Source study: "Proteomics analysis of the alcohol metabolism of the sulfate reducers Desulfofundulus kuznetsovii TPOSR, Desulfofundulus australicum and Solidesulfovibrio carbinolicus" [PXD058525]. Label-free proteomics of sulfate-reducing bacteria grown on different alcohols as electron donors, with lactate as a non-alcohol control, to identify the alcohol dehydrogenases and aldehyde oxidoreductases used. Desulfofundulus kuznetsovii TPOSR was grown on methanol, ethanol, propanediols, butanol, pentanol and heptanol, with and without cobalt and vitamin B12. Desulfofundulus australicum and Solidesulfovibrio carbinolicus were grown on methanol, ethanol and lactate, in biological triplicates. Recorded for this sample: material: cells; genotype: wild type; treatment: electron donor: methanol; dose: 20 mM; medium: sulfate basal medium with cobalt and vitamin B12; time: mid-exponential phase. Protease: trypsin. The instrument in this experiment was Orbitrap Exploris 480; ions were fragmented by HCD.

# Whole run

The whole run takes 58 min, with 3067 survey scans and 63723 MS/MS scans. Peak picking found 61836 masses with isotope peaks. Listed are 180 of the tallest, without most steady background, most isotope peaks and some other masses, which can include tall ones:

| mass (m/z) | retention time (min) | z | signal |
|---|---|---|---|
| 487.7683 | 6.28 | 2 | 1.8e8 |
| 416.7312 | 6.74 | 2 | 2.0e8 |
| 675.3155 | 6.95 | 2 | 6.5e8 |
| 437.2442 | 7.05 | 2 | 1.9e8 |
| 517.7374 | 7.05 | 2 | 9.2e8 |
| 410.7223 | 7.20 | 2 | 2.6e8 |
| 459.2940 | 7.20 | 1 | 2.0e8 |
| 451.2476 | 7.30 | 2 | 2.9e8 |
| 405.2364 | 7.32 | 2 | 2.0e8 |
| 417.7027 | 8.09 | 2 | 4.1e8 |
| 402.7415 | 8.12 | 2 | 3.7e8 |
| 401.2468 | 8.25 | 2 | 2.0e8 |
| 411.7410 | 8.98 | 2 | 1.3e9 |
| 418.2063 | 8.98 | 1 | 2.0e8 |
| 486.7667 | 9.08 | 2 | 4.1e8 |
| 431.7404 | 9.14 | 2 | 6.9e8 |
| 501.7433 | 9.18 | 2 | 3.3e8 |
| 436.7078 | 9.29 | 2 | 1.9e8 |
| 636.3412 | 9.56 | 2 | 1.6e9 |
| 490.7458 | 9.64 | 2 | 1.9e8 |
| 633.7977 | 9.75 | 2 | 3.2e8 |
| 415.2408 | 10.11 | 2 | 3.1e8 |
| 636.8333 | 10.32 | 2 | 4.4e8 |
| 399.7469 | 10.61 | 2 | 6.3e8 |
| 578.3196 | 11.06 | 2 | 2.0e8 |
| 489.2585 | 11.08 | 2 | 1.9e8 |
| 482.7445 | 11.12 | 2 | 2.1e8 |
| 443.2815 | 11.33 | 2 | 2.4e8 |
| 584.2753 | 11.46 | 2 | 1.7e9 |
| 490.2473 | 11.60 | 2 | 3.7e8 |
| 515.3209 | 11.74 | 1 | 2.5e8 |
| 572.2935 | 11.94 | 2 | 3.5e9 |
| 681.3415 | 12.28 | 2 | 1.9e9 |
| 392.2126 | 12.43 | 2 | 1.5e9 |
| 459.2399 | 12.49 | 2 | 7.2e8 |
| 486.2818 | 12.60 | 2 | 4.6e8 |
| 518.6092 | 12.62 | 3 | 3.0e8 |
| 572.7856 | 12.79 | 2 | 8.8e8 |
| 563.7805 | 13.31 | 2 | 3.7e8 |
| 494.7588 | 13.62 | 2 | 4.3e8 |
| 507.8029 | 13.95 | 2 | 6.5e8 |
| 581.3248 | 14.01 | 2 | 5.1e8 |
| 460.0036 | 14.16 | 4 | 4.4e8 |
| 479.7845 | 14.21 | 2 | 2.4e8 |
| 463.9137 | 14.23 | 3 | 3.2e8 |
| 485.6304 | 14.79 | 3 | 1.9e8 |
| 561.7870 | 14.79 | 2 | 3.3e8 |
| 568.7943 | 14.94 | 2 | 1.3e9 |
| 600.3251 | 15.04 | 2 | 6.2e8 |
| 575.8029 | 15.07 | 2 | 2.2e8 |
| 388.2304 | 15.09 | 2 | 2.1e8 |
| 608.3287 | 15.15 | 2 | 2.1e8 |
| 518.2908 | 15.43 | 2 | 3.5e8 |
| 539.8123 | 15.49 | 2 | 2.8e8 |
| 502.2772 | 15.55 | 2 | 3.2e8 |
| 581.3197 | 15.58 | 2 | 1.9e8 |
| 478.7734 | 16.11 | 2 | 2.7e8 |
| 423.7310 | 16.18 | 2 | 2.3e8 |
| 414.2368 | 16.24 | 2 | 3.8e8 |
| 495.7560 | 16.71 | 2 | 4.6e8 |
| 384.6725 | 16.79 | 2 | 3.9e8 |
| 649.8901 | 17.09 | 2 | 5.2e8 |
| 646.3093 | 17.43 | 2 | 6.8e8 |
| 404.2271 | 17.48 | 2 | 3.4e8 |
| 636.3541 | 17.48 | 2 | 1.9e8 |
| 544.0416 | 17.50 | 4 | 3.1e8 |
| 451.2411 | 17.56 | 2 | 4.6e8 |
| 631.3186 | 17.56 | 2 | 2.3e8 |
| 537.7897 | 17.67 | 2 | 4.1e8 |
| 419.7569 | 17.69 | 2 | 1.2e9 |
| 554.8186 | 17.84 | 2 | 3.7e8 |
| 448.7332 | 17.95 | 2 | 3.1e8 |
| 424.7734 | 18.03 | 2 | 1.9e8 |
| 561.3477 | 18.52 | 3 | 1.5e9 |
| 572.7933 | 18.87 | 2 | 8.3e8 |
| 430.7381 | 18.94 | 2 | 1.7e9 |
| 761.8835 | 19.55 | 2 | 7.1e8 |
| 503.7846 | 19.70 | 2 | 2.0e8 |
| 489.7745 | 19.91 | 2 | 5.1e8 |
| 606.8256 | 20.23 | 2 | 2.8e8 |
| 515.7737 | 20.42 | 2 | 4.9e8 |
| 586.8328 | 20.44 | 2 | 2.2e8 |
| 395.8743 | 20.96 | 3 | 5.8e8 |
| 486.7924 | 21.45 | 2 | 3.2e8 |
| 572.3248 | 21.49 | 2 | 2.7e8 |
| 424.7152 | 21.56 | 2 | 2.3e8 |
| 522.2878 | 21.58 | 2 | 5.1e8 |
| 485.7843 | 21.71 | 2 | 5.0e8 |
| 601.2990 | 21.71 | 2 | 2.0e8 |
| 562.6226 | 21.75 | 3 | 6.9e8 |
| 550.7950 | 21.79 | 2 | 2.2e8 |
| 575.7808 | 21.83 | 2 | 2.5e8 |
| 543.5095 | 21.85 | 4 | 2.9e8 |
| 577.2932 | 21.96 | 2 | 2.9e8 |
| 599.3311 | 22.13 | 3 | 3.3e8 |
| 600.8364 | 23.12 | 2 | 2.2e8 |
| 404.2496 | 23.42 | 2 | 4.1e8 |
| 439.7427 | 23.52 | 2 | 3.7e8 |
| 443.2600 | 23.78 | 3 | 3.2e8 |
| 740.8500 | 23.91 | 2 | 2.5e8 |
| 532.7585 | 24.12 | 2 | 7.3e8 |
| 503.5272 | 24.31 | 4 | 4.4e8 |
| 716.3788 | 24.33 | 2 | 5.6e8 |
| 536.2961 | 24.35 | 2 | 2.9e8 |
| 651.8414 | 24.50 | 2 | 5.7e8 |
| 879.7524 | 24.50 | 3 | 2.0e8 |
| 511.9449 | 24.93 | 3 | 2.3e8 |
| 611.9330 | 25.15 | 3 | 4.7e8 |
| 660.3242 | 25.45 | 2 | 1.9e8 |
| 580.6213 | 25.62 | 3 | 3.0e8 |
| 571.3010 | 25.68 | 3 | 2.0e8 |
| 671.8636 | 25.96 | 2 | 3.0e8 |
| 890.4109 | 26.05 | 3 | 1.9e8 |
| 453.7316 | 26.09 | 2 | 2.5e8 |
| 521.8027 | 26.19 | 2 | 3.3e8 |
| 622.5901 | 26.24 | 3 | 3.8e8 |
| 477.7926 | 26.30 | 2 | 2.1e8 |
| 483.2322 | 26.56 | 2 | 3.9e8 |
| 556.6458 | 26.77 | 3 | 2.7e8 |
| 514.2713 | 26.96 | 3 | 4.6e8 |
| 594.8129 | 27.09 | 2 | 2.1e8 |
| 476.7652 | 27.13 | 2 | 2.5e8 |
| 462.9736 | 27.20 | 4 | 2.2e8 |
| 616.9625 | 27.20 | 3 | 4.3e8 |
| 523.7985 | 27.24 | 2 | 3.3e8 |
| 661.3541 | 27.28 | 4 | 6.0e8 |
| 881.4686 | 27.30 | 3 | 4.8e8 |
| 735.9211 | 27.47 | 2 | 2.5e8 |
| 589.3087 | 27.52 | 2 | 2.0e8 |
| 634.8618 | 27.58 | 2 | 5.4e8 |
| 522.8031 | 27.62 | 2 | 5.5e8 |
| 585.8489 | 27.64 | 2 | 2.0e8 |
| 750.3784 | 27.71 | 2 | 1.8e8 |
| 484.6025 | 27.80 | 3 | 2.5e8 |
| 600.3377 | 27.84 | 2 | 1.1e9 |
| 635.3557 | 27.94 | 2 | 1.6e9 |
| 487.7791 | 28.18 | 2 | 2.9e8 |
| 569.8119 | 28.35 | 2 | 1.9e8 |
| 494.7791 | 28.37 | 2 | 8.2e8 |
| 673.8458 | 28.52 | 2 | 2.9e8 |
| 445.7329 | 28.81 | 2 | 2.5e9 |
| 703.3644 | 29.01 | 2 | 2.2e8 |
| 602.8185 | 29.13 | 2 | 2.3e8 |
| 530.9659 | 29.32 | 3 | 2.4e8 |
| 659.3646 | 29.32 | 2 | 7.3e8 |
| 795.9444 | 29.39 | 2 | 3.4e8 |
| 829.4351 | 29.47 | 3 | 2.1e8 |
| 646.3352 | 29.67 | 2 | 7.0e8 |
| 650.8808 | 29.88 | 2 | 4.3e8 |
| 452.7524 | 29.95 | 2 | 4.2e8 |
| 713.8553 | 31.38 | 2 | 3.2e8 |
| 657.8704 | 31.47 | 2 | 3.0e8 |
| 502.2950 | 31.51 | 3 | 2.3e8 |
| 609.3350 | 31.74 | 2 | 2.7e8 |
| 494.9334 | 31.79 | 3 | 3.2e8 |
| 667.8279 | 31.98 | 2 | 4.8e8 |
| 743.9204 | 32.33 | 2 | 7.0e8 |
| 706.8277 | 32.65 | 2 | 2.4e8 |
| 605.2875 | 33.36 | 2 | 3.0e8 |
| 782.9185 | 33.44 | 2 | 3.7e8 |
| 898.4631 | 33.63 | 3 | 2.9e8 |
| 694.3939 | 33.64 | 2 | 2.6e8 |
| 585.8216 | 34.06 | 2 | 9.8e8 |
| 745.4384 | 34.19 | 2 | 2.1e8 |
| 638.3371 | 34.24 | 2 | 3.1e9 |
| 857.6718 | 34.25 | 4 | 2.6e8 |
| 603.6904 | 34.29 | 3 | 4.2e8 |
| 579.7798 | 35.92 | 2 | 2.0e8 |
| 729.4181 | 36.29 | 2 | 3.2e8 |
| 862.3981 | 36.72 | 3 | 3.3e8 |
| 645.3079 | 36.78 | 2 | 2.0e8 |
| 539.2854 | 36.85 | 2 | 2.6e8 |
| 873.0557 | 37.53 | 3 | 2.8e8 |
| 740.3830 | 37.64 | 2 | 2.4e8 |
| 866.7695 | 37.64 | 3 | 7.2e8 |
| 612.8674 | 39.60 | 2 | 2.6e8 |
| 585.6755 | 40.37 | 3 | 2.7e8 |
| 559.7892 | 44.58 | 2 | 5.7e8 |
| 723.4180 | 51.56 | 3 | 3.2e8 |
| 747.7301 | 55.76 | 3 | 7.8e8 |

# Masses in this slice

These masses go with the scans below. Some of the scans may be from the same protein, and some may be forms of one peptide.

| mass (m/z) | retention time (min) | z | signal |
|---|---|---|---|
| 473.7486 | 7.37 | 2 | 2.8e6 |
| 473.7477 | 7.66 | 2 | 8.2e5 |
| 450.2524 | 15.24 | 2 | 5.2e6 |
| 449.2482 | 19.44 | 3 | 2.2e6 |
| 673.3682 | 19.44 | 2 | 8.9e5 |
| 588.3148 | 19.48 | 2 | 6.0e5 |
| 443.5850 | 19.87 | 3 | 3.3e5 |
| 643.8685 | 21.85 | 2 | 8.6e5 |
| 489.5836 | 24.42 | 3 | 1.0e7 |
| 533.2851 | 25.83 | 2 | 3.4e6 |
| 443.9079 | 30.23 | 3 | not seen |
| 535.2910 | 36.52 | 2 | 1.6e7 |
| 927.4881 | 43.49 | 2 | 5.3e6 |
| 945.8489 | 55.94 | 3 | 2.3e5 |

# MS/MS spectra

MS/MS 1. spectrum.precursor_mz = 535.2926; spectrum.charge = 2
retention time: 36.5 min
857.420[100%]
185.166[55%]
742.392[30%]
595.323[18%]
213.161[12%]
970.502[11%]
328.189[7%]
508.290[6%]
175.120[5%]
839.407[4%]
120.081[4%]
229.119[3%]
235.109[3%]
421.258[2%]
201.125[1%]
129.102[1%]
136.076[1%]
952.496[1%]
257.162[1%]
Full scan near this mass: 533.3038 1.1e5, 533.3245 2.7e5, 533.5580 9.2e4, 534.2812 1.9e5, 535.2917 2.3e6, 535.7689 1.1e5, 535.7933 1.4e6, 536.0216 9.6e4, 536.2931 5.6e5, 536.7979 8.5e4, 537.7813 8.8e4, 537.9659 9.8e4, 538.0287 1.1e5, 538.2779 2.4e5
Top candidate: VIDFSSFVR (near certain)
Identified fragments: y1 at 175.120; y3 at 421.258; y4 at 508.290; y5 at 595.323; y6 at 742.392; y7 at 857.420; y8 at 970.502; b2 at 213.161; b3 at 328.189; y2-NH3 at 257.162; y7-H2O at 839.407; y8-H2O at 952.496; a2 at 185.166; ID-CO internal at 201.125; ID internal at 229.119; FS internal at 235.109; Imm-F at 120.081

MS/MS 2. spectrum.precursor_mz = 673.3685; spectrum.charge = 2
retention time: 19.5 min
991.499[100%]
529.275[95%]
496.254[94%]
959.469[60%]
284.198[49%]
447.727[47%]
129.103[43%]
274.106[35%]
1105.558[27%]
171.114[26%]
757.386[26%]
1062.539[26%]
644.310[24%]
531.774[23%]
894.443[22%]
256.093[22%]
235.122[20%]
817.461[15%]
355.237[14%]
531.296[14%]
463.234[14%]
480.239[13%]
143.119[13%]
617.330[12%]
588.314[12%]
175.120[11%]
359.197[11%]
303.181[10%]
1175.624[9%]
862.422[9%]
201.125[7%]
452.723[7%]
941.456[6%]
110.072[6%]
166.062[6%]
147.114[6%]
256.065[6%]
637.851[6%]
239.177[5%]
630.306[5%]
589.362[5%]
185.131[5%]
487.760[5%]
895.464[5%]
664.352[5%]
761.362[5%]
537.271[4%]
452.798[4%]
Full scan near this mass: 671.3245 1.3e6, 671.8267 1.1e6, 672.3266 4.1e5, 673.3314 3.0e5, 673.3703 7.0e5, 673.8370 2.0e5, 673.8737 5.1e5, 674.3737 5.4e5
Top candidate: AVIAPHIDPEAGR (near certain)
Identified fragments: y1 at 175.120; y3 at 303.181; y5 at 529.275; y6 at 644.310; y7 at 757.386; y8 at 894.443; y8++ at 447.727; y9 at 991.499; y9++ at 496.254; y10 at 1062.539; y10++ at 531.774; y11 at 1175.624; y11++ at 588.314; y12++ at 637.851; b2 at 171.114; b3 at 284.198; b4 at 355.237; b8 at 817.461; a2 at 143.119; IA internal at 185.131; PH internal at 235.122; PHID internal at 463.234; Imm-H at 110.072

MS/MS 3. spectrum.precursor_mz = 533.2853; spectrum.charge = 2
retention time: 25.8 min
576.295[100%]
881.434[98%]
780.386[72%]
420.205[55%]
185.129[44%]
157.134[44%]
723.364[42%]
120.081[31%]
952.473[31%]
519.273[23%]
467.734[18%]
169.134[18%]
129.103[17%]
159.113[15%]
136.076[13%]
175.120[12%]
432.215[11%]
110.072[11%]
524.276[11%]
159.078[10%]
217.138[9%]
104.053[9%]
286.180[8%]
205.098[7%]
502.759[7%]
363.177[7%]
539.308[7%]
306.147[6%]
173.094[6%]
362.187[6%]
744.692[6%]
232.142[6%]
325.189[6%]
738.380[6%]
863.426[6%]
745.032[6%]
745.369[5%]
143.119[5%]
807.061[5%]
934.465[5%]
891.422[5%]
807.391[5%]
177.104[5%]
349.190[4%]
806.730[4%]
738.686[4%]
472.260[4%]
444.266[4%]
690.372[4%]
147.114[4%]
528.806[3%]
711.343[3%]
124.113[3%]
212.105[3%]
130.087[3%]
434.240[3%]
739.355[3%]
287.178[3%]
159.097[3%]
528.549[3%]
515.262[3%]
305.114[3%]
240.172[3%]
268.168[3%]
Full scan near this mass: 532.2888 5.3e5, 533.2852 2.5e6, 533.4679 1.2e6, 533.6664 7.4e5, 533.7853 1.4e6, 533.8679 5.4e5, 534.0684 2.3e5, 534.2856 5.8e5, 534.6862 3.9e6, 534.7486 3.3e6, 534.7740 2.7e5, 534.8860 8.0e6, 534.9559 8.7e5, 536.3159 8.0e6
Top candidate: LATGFGVGMGR (near certain)
Identified fragments: y1 at 175.120; y2 at 232.142; y4 at 420.205; y5 at 519.273; y6 at 576.295; y7 at 723.364; y7++ at 362.187; y8 at 780.386; y9 at 881.434; y10 at 952.473; b2 at 185.129; b3 at 286.180; y9-H2O at 863.426; y9-H2O++ at 432.215; y10-H2O at 934.465; y10-H2O++ at 467.734; b3-H2O at 268.168; b4-H2O at 325.189; b5-H2O at 472.260; a2 at 157.134; p-H2O++ at 524.276; TG internal at 159.078; AT internal at 173.094; GF-CO internal at 177.104; GF internal at 205.098; TGF internal at 306.147; Imm-M at 104.053; Imm-F at 120.081

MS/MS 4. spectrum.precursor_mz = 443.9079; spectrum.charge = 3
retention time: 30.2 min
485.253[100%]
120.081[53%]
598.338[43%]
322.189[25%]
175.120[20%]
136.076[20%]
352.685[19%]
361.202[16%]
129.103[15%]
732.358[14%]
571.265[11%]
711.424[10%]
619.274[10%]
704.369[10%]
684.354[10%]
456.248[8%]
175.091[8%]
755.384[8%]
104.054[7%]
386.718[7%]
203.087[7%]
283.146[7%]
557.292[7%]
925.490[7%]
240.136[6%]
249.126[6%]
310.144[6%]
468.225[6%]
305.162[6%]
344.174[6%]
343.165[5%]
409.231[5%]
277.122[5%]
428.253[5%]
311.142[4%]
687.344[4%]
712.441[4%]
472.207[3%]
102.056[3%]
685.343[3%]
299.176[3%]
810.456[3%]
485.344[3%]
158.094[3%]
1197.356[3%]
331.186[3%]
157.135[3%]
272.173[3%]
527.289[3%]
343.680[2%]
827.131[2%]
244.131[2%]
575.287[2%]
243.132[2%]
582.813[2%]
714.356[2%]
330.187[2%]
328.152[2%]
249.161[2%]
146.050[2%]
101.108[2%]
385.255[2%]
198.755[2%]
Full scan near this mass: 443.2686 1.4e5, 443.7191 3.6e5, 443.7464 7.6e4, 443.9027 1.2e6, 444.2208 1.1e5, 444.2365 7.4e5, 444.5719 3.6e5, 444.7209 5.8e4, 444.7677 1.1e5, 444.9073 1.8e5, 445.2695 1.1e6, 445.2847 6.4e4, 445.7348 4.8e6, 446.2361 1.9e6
Top candidate: EILEILENNSR (very likely)
Identified fragments: y1 at 175.120; y5 at 619.274; y5++ at 310.144; y6 at 732.358; b2 at 243.132; b4 at 485.253; b5 at 598.338; b6 at 711.424; y1-NH3 at 158.094; y6-H2O at 714.356; a1 at 102.056

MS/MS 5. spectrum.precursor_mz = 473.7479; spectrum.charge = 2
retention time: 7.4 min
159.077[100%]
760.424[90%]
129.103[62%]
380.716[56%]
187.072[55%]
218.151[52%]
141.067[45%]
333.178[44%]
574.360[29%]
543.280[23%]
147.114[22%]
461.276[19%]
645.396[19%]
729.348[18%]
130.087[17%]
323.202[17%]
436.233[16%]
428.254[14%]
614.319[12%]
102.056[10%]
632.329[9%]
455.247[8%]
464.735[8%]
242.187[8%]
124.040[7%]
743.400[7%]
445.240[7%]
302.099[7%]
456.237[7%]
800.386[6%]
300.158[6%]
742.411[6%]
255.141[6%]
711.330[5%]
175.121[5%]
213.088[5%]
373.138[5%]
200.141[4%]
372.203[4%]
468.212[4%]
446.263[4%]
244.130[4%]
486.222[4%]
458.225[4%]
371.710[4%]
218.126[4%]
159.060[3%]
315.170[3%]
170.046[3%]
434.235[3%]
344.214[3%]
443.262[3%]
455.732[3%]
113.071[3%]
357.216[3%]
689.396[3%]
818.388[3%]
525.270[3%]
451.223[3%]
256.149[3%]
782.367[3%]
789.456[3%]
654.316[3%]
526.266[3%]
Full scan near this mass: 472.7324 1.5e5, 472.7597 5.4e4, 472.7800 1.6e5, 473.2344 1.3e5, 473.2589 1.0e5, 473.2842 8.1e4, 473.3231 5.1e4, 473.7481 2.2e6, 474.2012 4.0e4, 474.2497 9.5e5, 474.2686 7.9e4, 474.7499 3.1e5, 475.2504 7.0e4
Top candidate: DADKQEIK (likely)
Identified fragments: y1 at 147.114; y5 at 645.396; y5++ at 323.202; y6 at 760.424; y6++ at 380.716; b2 at 187.072; b3 at 302.099; b7 at 800.386; y1-H2O at 129.103; y1-NH3 at 130.087; y2-H2O at 242.187; y6-H2O at 742.411; y6-NH3 at 743.400; y6-H2O++ at 371.710; y6-NH3++ at 372.203; b7-H2O at 782.367; a2 at 159.077; DK internal at 244.130; ADK internal at 315.170; Imm-E at 102.056

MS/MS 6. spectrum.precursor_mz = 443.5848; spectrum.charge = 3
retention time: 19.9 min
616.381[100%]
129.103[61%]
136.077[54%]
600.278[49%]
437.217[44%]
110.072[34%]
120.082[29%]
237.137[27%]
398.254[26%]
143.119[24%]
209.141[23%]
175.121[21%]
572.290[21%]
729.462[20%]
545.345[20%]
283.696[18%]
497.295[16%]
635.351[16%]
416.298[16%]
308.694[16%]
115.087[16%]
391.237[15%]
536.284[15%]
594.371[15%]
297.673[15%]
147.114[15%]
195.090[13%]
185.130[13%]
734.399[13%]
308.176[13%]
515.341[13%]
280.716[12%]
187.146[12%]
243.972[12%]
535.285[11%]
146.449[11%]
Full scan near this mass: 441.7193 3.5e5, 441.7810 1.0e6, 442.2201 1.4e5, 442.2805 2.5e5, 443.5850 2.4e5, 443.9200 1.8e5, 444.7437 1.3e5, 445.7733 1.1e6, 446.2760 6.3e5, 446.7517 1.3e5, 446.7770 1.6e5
Top candidate: HVAEYLAERLK (near certain)
Identified fragments: y1 at 147.114; y3 at 416.298; y4 at 545.345; y5 at 616.381; y5++ at 308.694; y6 at 729.462; b2 at 237.137; b3 at 308.176; b4 at 437.217; b5 at 600.278; b9++ at 535.285; y1-H2O at 129.103; a2 at 209.141; a5 at 572.290; LA internal at 185.130; Imm-H at 110.072; Imm-Y at 136.077

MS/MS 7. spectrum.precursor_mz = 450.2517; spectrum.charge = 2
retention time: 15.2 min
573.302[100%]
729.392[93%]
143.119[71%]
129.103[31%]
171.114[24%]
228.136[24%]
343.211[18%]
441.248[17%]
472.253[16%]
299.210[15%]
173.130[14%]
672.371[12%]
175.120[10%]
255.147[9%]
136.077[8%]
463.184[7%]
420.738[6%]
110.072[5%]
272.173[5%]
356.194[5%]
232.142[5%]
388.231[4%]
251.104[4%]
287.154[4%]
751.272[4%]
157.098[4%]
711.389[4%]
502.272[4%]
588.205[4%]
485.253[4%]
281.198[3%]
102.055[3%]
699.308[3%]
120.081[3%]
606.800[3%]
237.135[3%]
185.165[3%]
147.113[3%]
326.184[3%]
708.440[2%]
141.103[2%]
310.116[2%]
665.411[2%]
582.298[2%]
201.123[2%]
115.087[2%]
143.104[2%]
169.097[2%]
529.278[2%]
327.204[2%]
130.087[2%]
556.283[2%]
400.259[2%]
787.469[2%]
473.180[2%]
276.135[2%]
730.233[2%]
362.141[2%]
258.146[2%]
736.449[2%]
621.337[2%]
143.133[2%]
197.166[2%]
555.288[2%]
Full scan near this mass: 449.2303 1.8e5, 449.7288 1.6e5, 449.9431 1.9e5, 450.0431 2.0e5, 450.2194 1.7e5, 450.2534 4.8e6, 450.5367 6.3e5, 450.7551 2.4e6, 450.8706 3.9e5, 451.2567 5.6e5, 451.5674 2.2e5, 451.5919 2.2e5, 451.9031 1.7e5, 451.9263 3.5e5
Top candidate: GLGVTEAPR (near certain)
Identified fragments: y1 at 175.120; y2 at 272.173; y3 at 343.211; y4 at 472.253; y5 at 573.302; y5++ at 287.154; y6 at 672.371; y7 at 729.392; b2 at 171.114; b3 at 228.136; b4 at 327.204; y2-NH3 at 255.147; y3-NH3 at 326.184; y5-H2O at 555.288; y7-H2O at 711.389; y7-H2O++ at 356.194; a2 at 143.119; a4 at 299.210; p-H2O++ at 441.248; GV-CO internal at 129.103; AP-CO internal at 141.103; GV internal at 157.098; AP internal at 169.097; VT-CO internal at 173.130; VT internal at 201.123; GVT internal at 258.146; Imm-E at 102.055
Likely also present: DYGHDYPNGVGR, 3+, precursor 450.54. Ions: y2 at 232.142; y4 at 388.231; b4 at 473.180; b5 at 588.205; b6 at 751.272

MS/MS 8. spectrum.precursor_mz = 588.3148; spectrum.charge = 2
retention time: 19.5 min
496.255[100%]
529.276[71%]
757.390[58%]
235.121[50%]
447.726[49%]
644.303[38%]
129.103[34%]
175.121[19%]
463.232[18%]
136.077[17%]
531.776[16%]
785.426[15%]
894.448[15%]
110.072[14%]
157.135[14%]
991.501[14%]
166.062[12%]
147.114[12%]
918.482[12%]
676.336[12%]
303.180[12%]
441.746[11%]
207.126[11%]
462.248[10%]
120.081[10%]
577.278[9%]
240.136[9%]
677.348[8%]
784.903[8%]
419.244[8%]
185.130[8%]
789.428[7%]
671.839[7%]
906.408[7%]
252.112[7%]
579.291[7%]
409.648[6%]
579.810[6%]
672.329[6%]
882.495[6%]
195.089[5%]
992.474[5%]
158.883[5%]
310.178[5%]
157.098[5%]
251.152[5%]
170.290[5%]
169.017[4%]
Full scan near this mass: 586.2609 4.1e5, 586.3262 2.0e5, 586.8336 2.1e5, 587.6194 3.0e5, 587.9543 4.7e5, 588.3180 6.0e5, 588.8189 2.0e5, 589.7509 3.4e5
Relative to scan 2, the neutral mass is about 170.11 Da lighter. Shared peaks include that scan's y5, y6, y7, y8, y8++, y9, y9++ and y10++. Moved by the same mass: scan 2's b4 to 185.130 (b2 here).
Top candidate: IAPHIDPEAGR (near certain)
Identified fragments: y1 at 175.121; y3 at 303.180; y5 at 529.276; y6 at 644.303; y7 at 757.390; y8 at 894.448; y8++ at 447.726; y9 at 991.501; y9++ at 496.255; y10++ at 531.776; b2 at 185.130; b4 at 419.244; a2 at 157.135; PH-CO internal at 207.126; PH internal at 235.121; HI internal at 251.152; PHID internal at 463.232; Imm-H at 110.072

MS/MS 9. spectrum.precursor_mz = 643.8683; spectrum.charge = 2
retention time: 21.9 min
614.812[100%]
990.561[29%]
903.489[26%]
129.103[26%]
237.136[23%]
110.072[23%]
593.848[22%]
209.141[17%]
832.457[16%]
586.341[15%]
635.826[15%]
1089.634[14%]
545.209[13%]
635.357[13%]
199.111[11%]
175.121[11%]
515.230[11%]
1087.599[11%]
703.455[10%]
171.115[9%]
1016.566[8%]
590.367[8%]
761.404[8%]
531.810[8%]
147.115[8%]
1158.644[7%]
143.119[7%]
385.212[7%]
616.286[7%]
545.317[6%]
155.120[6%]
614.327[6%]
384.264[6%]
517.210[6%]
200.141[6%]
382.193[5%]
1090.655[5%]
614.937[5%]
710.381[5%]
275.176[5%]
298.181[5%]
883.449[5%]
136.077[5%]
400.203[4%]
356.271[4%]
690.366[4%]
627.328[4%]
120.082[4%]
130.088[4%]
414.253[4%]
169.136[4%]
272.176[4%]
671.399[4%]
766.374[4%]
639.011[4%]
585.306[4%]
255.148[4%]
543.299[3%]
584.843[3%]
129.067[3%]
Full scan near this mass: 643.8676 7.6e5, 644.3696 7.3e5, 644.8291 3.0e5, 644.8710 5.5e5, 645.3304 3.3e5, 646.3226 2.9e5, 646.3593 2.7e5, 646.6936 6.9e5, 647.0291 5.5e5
Top candidate: KAAIAAAFEAAPR (very likely)
Identified fragments: y1 at 175.121; y2 at 272.176; y4 at 414.253; y5 at 543.299; y6 at 690.366; y7 at 761.404; y9 at 903.489; y10 at 1016.566; y11 at 1087.599; y12 at 1158.644; b2 at 200.141; b4 at 384.264; y2-NH3 at 255.148; a4 at 356.271; p-NH3++ at 635.357; Imm-F at 120.082

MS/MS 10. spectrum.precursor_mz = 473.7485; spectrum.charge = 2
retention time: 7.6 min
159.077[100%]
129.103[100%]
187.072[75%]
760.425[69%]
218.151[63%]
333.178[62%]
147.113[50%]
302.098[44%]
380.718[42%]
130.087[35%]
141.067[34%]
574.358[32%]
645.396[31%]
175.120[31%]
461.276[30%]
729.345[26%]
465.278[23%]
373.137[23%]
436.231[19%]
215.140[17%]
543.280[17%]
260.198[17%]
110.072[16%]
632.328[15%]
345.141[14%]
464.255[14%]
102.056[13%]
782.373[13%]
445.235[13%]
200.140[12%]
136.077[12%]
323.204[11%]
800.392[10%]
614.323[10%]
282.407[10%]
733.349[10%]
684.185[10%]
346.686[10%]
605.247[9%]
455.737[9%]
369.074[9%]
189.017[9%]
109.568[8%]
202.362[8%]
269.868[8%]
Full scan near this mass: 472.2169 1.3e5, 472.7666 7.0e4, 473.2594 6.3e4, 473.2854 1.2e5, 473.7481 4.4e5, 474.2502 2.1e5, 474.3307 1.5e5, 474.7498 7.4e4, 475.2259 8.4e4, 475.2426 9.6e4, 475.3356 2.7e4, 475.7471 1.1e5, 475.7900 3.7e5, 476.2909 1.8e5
Top candidate: DADKQEIK (very likely)
Identified fragments: y1 at 147.113; y2 at 260.198; y5 at 645.396; y5++ at 323.204; y6 at 760.425; y6++ at 380.718; b2 at 187.072; b3 at 302.098; b7 at 800.392; y1-H2O at 129.103; y1-NH3 at 130.087; b7-H2O at 782.373; a2 at 159.077; Imm-E at 102.056

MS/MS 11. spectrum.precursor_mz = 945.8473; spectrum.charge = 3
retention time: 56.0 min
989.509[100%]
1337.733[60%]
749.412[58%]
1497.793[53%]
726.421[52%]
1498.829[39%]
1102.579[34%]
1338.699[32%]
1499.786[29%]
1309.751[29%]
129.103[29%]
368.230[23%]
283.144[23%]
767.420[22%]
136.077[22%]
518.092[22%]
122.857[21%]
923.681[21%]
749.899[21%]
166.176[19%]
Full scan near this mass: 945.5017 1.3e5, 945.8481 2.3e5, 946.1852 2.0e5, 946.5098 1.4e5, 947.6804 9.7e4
Top candidate: DRLEIVPWGTGIPQGLLPVMALMDGR isolated at M+1 (toss-up)
Identified fragments: y9 at 989.509; y10 at 1102.579; y14 at 1497.793; y14++ at 749.412; b6 at 726.421; b12 at 1337.733; PQG internal at 283.144

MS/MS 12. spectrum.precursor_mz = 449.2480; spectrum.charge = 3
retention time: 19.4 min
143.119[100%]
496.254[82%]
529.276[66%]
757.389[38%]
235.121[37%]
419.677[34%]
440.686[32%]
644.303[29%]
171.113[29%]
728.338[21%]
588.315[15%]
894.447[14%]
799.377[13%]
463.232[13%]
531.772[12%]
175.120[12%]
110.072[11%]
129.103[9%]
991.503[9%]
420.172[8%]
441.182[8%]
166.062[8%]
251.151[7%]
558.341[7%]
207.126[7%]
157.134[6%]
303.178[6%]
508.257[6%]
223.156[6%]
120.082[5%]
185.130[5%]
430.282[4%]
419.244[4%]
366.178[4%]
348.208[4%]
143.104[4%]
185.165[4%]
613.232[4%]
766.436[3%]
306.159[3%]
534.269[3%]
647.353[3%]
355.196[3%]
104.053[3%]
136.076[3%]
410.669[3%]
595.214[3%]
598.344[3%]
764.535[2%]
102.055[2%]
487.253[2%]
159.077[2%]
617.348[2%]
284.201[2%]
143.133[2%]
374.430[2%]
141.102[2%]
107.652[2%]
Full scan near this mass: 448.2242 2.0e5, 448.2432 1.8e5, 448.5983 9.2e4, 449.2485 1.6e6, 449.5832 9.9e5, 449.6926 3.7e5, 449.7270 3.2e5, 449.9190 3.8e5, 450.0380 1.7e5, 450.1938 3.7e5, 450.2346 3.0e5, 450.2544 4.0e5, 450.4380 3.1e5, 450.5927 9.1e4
The same neutral mass as scan 2, in a different charge state and at about the same time. Shared peaks include scan 2's y5, y6, y7, y8, y9, y9++, y10++ and y11++.
Top candidate: AVIAPHIDPEAGR (near certain)
Identified fragments: y1 at 175.120; y3 at 303.178; y5 at 529.276; y6 at 644.303; y7 at 757.389; y8 at 894.447; y9 at 991.503; y9++ at 496.254; y10++ at 531.772; y11++ at 588.315; b2 at 171.113; b3 at 284.201; y9-H2O++ at 487.253; a2 at 143.119; IA-CO internal at 157.134; IA internal at 185.130; PH-CO internal at 207.126; HI-CO internal at 223.156; PH internal at 235.121; HI internal at 251.151; APH internal at 306.159; PHI internal at 348.208; HID internal at 366.178; IAPH internal at 419.244; PHID internal at 463.232; Imm-E at 102.055; Imm-H at 110.072

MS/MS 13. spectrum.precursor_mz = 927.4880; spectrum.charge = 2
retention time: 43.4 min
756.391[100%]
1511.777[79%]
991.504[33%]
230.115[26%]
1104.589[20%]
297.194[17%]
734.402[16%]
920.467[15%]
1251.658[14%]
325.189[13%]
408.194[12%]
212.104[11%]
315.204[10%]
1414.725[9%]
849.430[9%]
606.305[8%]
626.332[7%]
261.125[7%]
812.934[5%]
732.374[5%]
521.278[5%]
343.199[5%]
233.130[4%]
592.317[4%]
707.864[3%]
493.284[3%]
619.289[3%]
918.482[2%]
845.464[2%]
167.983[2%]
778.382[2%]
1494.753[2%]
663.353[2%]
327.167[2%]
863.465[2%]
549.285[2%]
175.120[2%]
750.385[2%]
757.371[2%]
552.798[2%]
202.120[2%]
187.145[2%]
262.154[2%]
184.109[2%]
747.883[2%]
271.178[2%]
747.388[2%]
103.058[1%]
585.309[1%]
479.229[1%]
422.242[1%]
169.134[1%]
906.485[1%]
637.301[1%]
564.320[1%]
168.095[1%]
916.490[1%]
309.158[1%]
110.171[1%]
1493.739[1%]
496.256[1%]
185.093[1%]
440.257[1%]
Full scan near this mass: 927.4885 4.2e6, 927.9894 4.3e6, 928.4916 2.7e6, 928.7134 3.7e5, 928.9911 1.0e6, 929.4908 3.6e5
Against scan 4, this peptide measures about 524.26 Da heavier. The peaks in common include that scan's y1, y5 and y6.
Top candidate: [Gln->pyro-Glu]-QDAVKEILEILENNSR (likely)
Identified fragments: y1 at 175.120; y2 at 262.154; y5 at 619.289; y6 at 732.374; y7 at 845.464; b7-NH3 at 750.385; b8-NH3 at 863.465; p-H2O++ at 918.482

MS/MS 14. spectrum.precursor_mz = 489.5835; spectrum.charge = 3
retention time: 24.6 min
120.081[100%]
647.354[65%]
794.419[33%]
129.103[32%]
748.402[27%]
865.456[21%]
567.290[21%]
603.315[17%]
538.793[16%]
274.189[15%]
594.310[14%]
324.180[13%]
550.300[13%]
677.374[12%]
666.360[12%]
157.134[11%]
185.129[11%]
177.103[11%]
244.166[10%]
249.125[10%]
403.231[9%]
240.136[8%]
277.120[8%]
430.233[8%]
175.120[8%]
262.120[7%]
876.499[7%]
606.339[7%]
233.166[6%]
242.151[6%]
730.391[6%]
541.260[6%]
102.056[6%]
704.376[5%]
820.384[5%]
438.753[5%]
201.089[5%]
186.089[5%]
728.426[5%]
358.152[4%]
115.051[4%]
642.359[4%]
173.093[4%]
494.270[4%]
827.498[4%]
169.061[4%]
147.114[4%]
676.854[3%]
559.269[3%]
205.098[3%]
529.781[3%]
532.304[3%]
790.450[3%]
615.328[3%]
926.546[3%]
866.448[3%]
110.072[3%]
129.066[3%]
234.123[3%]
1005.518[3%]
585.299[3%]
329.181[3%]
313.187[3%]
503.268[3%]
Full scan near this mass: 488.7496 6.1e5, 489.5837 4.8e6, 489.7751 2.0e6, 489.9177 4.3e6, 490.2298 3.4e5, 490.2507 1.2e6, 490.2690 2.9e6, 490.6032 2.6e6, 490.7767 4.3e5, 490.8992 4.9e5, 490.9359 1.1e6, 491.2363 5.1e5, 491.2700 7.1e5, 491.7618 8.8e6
Top candidate: GGFEAEKTPFEVR (near certain)
Identified fragments: y1 at 175.120; y2 at 274.189; y3 at 403.231; y4 at 550.300; y5 at 647.354; y5++ at 324.180; y6 at 748.402; y7 at 876.499; y7++ at 438.753; y9++ at 538.793; y10++ at 603.315; y11++ at 676.854; b2 at 115.051; b3 at 262.120; b8 at 820.384; y6-H2O at 730.391; y8-H2O++ at 494.270; y10-H2O++ at 594.310; a3 at 234.123; EA-CO internal at 173.093; GF-CO internal at 177.103; EA internal at 201.089; GF internal at 205.098; FE-CO internal at 249.125; FE internal at 277.120; AEK internal at 329.181; AEKT internal at 430.233; Imm-E at 102.056; Imm-F at 120.081
Likely also present: IAGAVGFSTR, 2+, precursor 489.77. Ions: b2 at 185.129; b3 at 242.151; b4 at 313.187; y5 at 567.290; y6 at 666.360; y8 at 794.419; y9 at 865.456

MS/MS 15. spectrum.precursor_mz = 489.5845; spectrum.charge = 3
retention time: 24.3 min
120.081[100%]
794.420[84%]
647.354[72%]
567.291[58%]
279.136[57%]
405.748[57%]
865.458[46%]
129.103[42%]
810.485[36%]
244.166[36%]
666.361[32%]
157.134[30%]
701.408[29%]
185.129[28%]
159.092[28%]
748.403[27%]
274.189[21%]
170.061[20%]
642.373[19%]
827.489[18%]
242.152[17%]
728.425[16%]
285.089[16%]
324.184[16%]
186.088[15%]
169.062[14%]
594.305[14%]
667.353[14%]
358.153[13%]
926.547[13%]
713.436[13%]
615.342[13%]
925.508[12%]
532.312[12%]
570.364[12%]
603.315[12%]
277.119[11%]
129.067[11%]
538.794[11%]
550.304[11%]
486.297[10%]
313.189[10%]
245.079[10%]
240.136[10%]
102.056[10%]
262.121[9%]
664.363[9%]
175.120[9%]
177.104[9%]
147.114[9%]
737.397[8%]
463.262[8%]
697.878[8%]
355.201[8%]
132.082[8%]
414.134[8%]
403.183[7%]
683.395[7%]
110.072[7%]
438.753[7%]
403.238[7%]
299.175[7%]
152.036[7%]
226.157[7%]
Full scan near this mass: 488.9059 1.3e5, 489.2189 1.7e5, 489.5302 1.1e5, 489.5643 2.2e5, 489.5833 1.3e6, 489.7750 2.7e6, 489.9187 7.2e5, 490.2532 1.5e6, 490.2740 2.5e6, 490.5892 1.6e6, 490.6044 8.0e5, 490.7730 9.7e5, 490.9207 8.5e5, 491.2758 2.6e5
Same precursor as scan 14 and at about the same time. Shared peaks include scan 14's y3, y4, y5, y5++, y6, y7++, y9++ and y10++.
Top candidate: GGFEAEKTPFEVR (near certain)
Identified fragments: y1 at 175.120; y2 at 274.189; y3 at 403.238; y4 at 550.304; y5 at 647.354; y5++ at 324.184; y6 at 748.403; y7++ at 438.753; y9++ at 538.794; y10++ at 603.315; b3 at 262.121; y10-H2O++ at 594.305; Imm-E at 102.056; Imm-F at 120.081
Likely also present: IAGAVGFSTR, 2+, precursor 489.77. Ions: b2 at 185.129; b3 at 242.152; b4 at 313.189; y5 at 567.291; y6 at 666.361; y7 at 737.397; y8 at 794.420; y9 at 865.458

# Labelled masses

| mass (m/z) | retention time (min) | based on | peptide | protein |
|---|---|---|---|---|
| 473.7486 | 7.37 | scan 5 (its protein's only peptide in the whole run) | DADKQEIK (uncertain) | Phage tail protein (Tail_P2_I) (A0A1M6M9P3), if the peptide is right (rests on one peptide) |
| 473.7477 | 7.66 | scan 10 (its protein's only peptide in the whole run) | DADKQEIK | Phage tail protein (Tail_P2_I) (A0A1M6M9P3) (rests on one peptide) |
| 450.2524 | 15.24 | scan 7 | GLGVTEAPR | (Fe-S)-binding protein (A0A4P6HN49) |
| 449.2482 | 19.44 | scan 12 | AVIAPHIDPEAGR | amrB |
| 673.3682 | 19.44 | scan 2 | AVIAPHIDPEAGR | amrB |
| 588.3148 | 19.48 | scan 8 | IAPHIDPEAGR | amrB |
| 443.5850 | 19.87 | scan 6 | HVAEYLAERLK | (Fe-S)-binding protein (A0A4P6HN49) |
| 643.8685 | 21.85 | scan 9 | KAAIAAAFEAAPR | amrB |
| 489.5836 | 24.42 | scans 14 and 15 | GGFEAEKTPFEVR | (Fe-S)-binding protein (A0A4P6HN49) |
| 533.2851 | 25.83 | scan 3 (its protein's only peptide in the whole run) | LATGFGVGMGR | Oxidoreductase (A0A4P6HLC2) (rests on one peptide) |
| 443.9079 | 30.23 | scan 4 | EILEILENNSR | Winged helix-turn-helix transcriptional regulator (A0A6N7IRF9) |
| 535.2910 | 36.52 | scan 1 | VIDFSSFVR | (Fe-S)-binding protein (A0A4P6HN49) |
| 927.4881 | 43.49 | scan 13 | [Gln->pyro-Glu]-QDAVKEILEILENNSR (uncertain) | Winged helix-turn-helix transcriptional regulator (A0A6N7IRF9), if the peptide is right |
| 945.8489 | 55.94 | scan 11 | DRLEIVPWGTGIPQGLLPVMALMDGR isolated at M+1 (uncertain) | amrB, if the peptide is right |

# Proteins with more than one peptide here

- Scans 1, 6, 7, 14 and 15: 4 peptides of (Fe-S)-binding protein (C3Y92_09480, A0A4P6HN49, Solidesulfovibrio carbinolicus). These scans cover residues 584-592, 620-628 and 694-717 of its 719 residues.
- Scans 2, 8, 9 and 12: 3 peptides of AmmeMemoRadiSam system protein B (amrB, A0A4P6HHY8, Solidesulfovibrio carbinolicus). These scans cover residues 100-112 and 152-164 of its 408 residues. Scan 11 may belong here too.